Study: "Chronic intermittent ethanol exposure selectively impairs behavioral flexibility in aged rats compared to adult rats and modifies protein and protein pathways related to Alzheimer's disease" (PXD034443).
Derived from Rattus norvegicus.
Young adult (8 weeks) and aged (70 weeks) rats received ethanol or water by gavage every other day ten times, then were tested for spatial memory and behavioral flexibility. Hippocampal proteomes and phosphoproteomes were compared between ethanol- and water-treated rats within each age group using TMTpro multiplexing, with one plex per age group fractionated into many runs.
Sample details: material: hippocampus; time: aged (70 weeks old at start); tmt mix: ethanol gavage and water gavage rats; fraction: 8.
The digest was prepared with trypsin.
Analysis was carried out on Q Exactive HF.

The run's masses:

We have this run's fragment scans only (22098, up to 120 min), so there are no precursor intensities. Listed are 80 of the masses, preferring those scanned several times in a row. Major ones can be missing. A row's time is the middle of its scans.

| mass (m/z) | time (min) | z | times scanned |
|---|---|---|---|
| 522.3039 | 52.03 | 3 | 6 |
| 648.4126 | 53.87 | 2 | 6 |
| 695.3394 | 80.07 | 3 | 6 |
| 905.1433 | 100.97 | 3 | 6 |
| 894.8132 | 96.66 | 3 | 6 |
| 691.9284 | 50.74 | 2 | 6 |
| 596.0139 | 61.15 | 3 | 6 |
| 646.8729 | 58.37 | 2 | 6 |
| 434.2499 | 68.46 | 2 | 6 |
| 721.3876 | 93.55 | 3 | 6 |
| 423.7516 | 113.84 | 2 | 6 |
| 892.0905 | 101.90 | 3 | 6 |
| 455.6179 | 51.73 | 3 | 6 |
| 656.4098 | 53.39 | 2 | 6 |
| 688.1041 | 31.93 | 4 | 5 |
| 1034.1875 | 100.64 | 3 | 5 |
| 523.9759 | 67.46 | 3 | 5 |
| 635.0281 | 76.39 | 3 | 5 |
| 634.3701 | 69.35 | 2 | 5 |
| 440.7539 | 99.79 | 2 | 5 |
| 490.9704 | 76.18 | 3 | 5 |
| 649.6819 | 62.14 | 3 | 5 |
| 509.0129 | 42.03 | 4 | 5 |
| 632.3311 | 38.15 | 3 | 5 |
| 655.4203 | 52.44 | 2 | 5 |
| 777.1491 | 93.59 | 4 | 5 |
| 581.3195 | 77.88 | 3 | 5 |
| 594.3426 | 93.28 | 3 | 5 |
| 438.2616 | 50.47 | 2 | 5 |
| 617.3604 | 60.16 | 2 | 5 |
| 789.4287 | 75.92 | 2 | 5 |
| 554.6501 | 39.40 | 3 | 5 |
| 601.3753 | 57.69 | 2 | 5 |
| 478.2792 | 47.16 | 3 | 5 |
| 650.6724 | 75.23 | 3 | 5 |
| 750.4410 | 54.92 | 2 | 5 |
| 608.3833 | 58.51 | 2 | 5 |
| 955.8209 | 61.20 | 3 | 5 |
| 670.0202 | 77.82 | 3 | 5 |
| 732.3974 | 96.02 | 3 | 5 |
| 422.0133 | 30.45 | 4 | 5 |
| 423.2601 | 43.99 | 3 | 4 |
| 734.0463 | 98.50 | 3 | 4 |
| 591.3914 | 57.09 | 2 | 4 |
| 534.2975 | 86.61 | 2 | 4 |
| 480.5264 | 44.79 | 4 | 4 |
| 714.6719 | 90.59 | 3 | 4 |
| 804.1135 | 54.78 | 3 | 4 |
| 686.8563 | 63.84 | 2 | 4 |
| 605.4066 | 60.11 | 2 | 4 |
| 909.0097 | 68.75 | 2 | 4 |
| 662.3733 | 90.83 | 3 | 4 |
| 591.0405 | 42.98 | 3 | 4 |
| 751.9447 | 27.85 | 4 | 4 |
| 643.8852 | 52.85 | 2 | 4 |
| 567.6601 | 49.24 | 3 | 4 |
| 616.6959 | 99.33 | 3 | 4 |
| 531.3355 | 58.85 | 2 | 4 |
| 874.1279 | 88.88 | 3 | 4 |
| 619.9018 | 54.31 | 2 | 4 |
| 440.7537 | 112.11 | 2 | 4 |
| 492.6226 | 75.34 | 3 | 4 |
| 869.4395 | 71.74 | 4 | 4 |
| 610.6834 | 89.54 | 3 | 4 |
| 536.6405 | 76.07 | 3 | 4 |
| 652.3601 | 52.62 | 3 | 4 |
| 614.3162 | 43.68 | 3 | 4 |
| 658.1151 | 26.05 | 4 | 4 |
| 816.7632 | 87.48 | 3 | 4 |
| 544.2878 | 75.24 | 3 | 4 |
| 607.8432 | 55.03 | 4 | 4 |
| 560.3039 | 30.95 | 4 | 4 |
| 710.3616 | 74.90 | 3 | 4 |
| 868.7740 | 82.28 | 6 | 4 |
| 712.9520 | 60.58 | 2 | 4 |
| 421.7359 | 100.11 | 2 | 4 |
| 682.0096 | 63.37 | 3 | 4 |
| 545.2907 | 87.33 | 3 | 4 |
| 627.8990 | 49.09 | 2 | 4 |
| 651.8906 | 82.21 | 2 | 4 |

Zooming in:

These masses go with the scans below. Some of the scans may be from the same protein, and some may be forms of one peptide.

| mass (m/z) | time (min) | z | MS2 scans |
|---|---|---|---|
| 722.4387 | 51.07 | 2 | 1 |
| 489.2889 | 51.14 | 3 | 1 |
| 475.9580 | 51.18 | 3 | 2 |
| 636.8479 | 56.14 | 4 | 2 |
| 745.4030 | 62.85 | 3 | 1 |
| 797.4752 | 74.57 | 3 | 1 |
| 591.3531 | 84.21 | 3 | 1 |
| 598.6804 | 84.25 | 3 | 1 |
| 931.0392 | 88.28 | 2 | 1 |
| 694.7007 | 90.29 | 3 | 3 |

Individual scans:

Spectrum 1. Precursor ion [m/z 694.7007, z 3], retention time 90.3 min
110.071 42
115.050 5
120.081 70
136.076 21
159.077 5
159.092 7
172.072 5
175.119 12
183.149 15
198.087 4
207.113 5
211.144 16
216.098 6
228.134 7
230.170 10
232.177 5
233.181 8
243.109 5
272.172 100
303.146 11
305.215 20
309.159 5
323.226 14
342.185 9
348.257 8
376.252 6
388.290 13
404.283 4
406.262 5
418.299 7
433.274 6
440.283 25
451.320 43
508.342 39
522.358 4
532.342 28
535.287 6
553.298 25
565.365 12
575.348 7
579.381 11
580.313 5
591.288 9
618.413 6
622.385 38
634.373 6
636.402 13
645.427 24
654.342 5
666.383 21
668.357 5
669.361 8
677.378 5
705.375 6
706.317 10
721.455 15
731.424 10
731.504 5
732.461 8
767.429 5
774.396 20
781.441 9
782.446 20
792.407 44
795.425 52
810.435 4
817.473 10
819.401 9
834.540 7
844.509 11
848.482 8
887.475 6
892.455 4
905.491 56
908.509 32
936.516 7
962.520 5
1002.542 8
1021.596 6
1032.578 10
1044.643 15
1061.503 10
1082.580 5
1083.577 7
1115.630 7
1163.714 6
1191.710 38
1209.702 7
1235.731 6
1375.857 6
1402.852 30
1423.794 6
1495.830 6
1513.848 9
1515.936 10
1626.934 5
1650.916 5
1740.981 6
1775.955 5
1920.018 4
Assignments:
175.119 y1
272.172 y2
591.288 y5
706.317 y6
819.401 y7
1061.503 y9
406.262 b1
553.298 b2
666.383 b3
795.425 b4
908.509 b5
1021.596 b6
535.287 b2-H2O
731.424 b4-CH4SO
844.509 b5-CH4SO
767.429 a4
120.081 F immonium
305.215 whole tag
Sequence: [TMTpro]-TM[Oxidation]LELINQLDGFDPR (0.99)
Source protein: 26S proteasome regulatory subunit 7 (Psmc2, Q63347)

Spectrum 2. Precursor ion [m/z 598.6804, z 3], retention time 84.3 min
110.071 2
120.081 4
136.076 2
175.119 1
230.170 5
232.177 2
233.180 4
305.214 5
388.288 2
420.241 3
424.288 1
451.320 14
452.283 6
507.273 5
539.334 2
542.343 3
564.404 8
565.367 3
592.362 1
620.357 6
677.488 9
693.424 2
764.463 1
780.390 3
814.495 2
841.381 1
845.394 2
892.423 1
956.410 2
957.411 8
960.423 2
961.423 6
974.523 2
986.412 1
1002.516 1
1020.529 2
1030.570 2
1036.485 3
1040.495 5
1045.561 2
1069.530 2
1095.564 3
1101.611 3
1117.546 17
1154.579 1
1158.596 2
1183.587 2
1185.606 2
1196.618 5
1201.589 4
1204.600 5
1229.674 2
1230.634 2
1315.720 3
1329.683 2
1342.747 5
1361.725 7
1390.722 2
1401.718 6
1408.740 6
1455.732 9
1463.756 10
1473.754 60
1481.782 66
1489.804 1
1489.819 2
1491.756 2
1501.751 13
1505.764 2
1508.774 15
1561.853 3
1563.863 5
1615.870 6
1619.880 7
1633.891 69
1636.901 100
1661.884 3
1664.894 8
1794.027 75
Assignments:
451.320 y1
564.404 y2
677.488 y3
814.495 y4
1030.570 y6
1101.611 y7
1229.674 y8
1342.747 y9
452.283 b1
565.367 b2
693.424 b3
764.463 b4
1117.546 b7
1230.634 b8
507.273 y6-NH3++
424.288 a1
1794.027 prec
120.081 F immonium
305.214 whole tag
Sequence: [TMTpro]-FIQASEDLLK[TMTpro] with a sodium ion in place of a proton (+21.982 Da); the site is not settled (0.40)
Source protein: Nucleoside diphosphate kinase A (Nme1, Q05982), if the peptide is right

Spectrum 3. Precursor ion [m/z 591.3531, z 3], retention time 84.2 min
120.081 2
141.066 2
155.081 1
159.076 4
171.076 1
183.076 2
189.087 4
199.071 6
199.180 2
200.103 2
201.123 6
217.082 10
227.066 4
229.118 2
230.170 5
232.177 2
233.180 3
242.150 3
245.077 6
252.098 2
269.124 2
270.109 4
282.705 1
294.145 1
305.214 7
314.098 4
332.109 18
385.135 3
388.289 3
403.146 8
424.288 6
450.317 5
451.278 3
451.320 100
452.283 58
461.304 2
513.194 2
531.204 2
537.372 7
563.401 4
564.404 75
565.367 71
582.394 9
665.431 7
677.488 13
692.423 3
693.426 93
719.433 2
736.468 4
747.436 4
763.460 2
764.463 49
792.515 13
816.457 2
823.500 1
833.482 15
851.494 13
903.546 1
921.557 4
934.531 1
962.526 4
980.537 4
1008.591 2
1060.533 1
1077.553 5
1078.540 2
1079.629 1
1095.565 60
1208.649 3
Assignments:
451.320 y1
564.404 y2
282.705 y2++
677.488 y3
792.515 y4
921.557 y5
1008.591 y6
1079.629 y7
452.283 b1
565.367 b2
693.426 b3
764.463 b4
851.494 b5
980.537 b6
1095.565 b7
1208.649 b8
903.546 y5-H2O
747.436 b4-NH3
833.482 b5-H2O
962.526 b6-H2O
1077.553 b7-H2O
1078.540 b7-NH3
424.288 a1
537.372 a2
665.431 a3
736.468 a4
823.500 a5
141.066 int. AS-H2O
159.076 int. AS
189.087 int. SE-CO
199.071 int. SE-H2O
200.103 int. QA
201.123 int. DL-CO
217.082 int. SE
227.066 int. ED-H2O
229.118 int. DL
242.150 int. IQ
245.077 int. ED
314.098 int. SED-H2O
332.109 int. SED
403.146 int. ASED
120.081 F immonium
305.214 whole tag
Sequence: [TMTpro]-FIQASEDLLK[TMTpro] (0.99)
Source protein: Nucleoside diphosphate kinase A (Nme1, Q05982)

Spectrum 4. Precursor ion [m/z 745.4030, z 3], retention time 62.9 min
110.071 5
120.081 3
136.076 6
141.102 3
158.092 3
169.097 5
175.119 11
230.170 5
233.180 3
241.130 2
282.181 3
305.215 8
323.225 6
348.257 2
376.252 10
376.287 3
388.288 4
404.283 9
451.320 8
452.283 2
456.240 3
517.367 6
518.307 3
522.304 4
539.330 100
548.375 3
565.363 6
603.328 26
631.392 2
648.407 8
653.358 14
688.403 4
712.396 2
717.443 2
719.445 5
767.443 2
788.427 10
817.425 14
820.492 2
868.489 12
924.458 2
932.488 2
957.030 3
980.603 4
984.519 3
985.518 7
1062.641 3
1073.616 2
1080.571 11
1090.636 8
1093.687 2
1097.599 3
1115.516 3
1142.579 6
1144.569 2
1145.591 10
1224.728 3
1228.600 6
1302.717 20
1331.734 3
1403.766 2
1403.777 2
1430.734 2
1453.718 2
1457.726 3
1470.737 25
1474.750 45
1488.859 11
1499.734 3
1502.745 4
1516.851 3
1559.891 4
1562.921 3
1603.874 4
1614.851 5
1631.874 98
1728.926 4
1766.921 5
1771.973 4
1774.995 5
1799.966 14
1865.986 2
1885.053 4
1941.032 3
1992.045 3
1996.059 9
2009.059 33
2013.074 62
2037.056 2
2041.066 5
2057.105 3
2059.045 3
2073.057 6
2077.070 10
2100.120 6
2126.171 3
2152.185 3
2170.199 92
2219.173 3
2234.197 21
Assignments:
175.119 y1
603.328 y5
932.488 y8
1144.569 y10
404.283 b1
517.367 b2
648.407 b3
719.445 b4
820.492 b5
1090.636 b7
1302.717 b9
1403.766 b10
1516.851 b11
1631.874 b12
1728.926 b13
1799.966 b14
957.030 b15++
158.092 y1-NH3
539.330 y5-CH4SO
767.443 y7-CH4SO
868.489 y8-CH4SO
1080.571 y10-CH4SO
1766.921 y16-CH4SO
1073.616 b7-NH3
1614.851 b12-NH3
376.287 a1
1062.641 a7
1488.859 a11
1603.874 a12
1771.973 a14
2234.197 prec
282.181 int. PAL
305.215 whole tag
Sequence: [TMTpro]-VLMATNRPDTLDPALM[Oxidation]R (0.99)
Source protein: 26S proteasome regulatory subunit 7 (Psmc2, Q63347)

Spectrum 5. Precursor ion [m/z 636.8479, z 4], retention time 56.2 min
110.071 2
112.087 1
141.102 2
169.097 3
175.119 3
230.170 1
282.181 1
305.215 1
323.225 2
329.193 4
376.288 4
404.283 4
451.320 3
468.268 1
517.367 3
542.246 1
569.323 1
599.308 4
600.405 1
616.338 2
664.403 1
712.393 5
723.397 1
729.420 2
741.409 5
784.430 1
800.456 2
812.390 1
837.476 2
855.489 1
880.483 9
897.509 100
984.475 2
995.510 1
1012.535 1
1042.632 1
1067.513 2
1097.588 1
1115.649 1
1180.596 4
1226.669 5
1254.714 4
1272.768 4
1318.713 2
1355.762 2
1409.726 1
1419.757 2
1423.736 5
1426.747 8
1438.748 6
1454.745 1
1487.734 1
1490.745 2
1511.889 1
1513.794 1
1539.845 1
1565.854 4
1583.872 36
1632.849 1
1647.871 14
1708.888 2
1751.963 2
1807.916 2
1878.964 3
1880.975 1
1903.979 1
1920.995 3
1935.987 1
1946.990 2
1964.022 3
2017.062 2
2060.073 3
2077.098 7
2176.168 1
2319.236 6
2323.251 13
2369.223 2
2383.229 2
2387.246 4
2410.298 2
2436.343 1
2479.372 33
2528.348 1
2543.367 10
Compared with scan 4, the neutral mass is about 310.18 Da heavier. The peaks in common include that scan's b1, b2 and y1.
Assignments:
175.119 y1
329.193 y3
616.338 y5
729.420 y6
800.456 y7
897.509 y8
1012.535 y9
1226.669 y11
1438.748 y13
1708.888 y15
1880.975 y17
404.283 b1
517.367 b2
664.403 b3
1318.713 b9
1419.757 b10
1647.871 b12
2060.073 b16
468.268 y4-NH3
599.308 y5-NH3
712.393 y6-NH3
880.483 y8-NH3
995.510 y9-NH3
1964.022 y18-CH4SO
2077.098 y19-CH4SO
600.405 b3-CH4SO
1042.632 b7-CH4SO
1254.714 b9-CH4SO
1355.762 b10-CH4SO
1583.872 b12-CH4SO
1751.963 b14-CH4SO
376.288 a1
141.102 int. PA-CO
169.097 int. PA
282.181 int. PAL
542.246 int. PDTLD
569.323 int. PALMR
112.087 R-NH3 immonium
305.215 whole tag
Sequence: [TMTpro]-VLM[Oxidation]ATNRPDTLDPALMRPGR (0.99)
Source protein: 26S proteasome regulatory subunit 7 (Psmc2, Q63347)

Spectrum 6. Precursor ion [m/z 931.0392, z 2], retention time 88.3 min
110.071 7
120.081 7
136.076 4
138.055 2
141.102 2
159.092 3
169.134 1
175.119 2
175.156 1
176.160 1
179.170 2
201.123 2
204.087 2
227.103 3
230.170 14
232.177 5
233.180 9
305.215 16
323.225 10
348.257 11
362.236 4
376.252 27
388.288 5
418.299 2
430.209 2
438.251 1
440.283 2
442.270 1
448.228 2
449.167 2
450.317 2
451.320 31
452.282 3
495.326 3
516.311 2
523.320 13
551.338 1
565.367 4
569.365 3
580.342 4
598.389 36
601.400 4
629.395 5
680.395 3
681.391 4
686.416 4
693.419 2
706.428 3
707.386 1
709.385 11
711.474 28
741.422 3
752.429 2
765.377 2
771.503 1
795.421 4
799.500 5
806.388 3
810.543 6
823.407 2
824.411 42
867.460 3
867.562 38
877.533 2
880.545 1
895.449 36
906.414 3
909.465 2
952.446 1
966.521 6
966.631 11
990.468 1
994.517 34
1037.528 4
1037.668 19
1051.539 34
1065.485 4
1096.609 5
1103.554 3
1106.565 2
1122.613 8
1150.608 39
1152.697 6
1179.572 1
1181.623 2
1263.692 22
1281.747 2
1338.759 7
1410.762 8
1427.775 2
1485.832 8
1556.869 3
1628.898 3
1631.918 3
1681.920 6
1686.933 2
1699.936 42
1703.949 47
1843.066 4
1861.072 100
Assignments:
451.320 y1
598.389 y2
711.474 y3
810.543 y4
867.562 y5
966.631 y6
1037.668 y7
1152.697 y8
1281.747 y9
1338.759 y10
1485.832 y11
376.252 b1
523.320 b2
580.342 b3
709.385 b4
824.411 b5
895.449 b6
994.517 b7
1051.539 b8
1150.608 b9
1263.692 b10
1410.762 b11
348.257 a1
495.326 a2
681.391 a4
966.521 a7
1122.613 a9
1861.072 prec
449.167 int. FGED
120.081 F immonium
305.215 whole tag
Sequence: [TMTpro]-AFGEDAVGVIFK[TMTpro] (0.99)
Source protein: Phosphatidylinositol 4,5-bisphosphate 3-kinase catalytic subunit beta isoform (Pik3cb, Q9Z1L0)

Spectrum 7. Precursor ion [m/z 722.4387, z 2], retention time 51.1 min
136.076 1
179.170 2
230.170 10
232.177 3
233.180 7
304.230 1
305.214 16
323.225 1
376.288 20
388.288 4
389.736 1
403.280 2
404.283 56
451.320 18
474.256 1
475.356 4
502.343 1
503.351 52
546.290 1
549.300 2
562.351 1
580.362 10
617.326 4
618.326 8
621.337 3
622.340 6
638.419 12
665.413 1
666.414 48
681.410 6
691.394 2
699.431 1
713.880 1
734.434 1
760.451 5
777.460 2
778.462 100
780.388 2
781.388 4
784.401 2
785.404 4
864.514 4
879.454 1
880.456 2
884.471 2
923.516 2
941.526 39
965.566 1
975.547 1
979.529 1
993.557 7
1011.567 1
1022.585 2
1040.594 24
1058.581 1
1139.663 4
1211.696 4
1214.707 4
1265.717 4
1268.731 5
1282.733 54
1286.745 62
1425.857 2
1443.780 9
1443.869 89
Assignments:
451.320 y1
580.362 y2
681.410 y3
778.462 y4
389.736 y4++
941.526 y5
1040.594 y6
404.283 b1
503.351 b2
666.414 b3
864.514 b5
993.557 b6
562.351 y2-H2O
760.451 y4-H2O
923.516 y5-H2O
1022.585 y6-H2O
975.547 b6-H2O
376.288 a1
475.356 a2
638.419 a3
965.566 a6
1443.869 prec
136.076 Y immonium
305.214 whole tag
Sequence: [TMTpro]-VVYPTEK[TMTpro] (0.99)
Source protein: Lasp-2 (Nebl, A6JM82)

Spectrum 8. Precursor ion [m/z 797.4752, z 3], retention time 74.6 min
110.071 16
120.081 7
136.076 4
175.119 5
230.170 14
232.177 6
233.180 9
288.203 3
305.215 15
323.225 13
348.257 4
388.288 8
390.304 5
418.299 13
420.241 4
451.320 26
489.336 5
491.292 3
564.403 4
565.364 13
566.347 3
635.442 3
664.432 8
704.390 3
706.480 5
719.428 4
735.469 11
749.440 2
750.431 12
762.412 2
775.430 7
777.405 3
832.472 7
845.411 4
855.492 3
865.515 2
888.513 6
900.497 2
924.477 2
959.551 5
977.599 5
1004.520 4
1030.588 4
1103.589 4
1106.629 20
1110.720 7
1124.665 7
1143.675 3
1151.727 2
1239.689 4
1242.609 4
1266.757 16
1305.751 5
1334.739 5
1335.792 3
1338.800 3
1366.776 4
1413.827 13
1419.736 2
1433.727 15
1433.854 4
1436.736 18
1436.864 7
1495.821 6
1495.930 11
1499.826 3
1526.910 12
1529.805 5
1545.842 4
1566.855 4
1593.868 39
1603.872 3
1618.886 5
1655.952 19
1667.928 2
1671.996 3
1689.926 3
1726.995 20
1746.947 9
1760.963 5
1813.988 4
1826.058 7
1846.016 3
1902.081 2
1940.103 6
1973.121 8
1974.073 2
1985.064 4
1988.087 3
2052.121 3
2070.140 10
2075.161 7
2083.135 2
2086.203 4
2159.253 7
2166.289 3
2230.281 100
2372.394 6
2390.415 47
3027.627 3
Assignments:
451.320 y1
565.364 y2
664.432 y3
735.469 y4
977.599 y6
1124.665 y7
1239.689 y8
1671.996 y9
1902.081 y11
1973.121 y12
418.299 b1
489.336 b2
719.428 b4
1151.727 b5
1266.757 b6
1413.827 b7
1526.910 b8
1655.952 b9
1726.995 b10
1826.058 b11
1940.103 b12
855.492 b10-NH3++
390.304 a1
2390.415 prec
120.081 F immonium
305.215 whole tag
Sequence: [TMTpro]-IATEK[TMTpro]DFLEAVNK[TMTpro] (0.99)
Source protein: 26S proteasome regulatory subunit 7 (Psmc2, Q63347)

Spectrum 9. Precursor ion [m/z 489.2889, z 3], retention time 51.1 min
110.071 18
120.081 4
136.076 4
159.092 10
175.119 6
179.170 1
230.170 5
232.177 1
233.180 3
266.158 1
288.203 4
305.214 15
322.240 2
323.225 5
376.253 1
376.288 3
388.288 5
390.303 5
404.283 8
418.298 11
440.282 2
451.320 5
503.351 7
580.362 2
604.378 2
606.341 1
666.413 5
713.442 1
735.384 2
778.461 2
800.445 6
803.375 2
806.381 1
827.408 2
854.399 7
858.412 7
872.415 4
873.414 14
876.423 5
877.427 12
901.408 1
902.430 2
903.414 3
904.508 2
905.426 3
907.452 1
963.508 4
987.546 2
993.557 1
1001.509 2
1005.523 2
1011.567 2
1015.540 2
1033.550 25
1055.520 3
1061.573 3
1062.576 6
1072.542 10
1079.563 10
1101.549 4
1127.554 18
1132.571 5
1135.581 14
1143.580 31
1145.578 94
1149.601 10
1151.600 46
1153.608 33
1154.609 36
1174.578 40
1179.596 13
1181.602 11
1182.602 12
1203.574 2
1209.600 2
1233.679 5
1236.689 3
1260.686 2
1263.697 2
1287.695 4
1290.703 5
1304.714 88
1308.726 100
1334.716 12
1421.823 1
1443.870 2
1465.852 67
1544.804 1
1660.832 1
Assignments:
451.320 y1
800.445 y4
963.508 y5
1062.576 y6
404.283 b1
503.351 b2
666.413 b3
1015.540 b6
376.288 a1
987.546 a6
1465.852 prec
136.076 Y immonium
305.214 whole tag
Sequence: [TMTpro]-VVYPTEK[TMTpro] with a sodium ion in place of a proton (+21.982 Da); the site is not settled (0.30)
Source protein: Lasp-2 (Nebl, A6JM82), if the peptide is right

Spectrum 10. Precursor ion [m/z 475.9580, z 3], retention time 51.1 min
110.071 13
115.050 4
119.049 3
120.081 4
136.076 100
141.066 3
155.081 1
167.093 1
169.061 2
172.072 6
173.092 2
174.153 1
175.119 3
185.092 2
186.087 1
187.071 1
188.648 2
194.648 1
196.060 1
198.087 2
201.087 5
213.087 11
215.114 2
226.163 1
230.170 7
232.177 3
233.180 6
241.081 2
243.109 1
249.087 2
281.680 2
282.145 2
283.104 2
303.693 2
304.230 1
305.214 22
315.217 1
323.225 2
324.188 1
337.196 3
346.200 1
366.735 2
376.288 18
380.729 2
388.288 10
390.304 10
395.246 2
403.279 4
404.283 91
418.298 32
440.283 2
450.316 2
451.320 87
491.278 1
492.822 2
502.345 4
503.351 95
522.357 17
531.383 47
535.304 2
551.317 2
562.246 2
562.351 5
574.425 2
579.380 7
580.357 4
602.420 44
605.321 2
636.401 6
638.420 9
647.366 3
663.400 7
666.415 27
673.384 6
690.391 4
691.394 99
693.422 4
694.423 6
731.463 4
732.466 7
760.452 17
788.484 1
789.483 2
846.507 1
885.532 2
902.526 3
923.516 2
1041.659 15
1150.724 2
Compared with scan 7, the neutral mass is about 18.01 Da lighter. Shared peaks include scan 7's b1, b2, b3, y1 and y2. Shifted by that mass, divided by the ion's charge: scan 7's b5 to 846.507, y3 to 663.400, y4 to 760.452, y4++ to 380.729, y5 to 923.516.
Assignments:
451.320 y1
226.163 y1++
580.357 y2
663.400 y3
760.452 y4
380.729 y4++
923.516 y5
404.283 b1
503.351 b2
666.415 b3
846.507 b5
562.351 y2-H2O
281.680 y2-H2O++
376.288 a1
638.420 a3
185.092 int. T[Dehydrated]E-CO
213.087 int. T[Dehydrated]E
136.076 Y immonium
305.214 whole tag
Sequence: [TMTpro]-VVYPT[Dehydrated]EK[TMTpro] (0.80); else [TMTpro]-VVYPTE[Dehydrated]K[TMTpro] (0.10)
The doubt is over which residue is modified.
Source protein: Lasp-2 (Nebl, A6JM82)

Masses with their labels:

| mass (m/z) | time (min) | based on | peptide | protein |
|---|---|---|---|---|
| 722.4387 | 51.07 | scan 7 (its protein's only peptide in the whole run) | [TMTpro]-VVYPTEK[TMTpro] | Nebl (rests on one peptide) |
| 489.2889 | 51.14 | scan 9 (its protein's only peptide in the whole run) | [TMTpro]-VVYPTEK[TMTpro] plus a sodium ion in place of a proton (+21.982 Da), site not determined (only a guess) | Nebl, if the peptide is right (rests on one peptide) |
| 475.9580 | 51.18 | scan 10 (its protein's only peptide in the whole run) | [TMTpro]-VVYPT[Dehydrated]EK[TMTpro] (site uncertain) | Nebl (rests on one peptide) |
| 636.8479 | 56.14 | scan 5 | [TMTpro]-VLM[Oxidation]ATNRPDTLDPALMRPGR | Psmc2 |
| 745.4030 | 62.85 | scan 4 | [TMTpro]-VLMATNRPDTLDPALM[Oxidation]R | Psmc2 |
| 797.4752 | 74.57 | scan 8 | [TMTpro]-IATEK[TMTpro]DFLEAVNK[TMTpro] | Psmc2 |
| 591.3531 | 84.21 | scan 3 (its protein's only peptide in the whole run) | [TMTpro]-FIQASEDLLK[TMTpro] | Nme1 (rests on one peptide) |
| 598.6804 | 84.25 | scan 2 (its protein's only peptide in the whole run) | [TMTpro]-FIQASEDLLK[TMTpro] with a sodium ion in place of a proton (+21.982 Da); the site is not settled (only a guess) | Nme1, if the peptide is right (rests on one peptide) |
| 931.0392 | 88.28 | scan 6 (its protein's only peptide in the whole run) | [TMTpro]-AFGEDAVGVIFK[TMTpro] | Pik3cb (rests on one peptide) |
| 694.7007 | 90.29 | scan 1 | [TMTpro]-TM[Oxidation]LELINQLDGFDPR | Psmc2 |

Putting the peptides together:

- Scans 1, 4, 5 and 8: 4 peptides of 26S proteasome regulatory subunit 7 (Psmc2, Q63347). These scans cover residues 298-312, 317-336 and 403-415 of its 433 residues.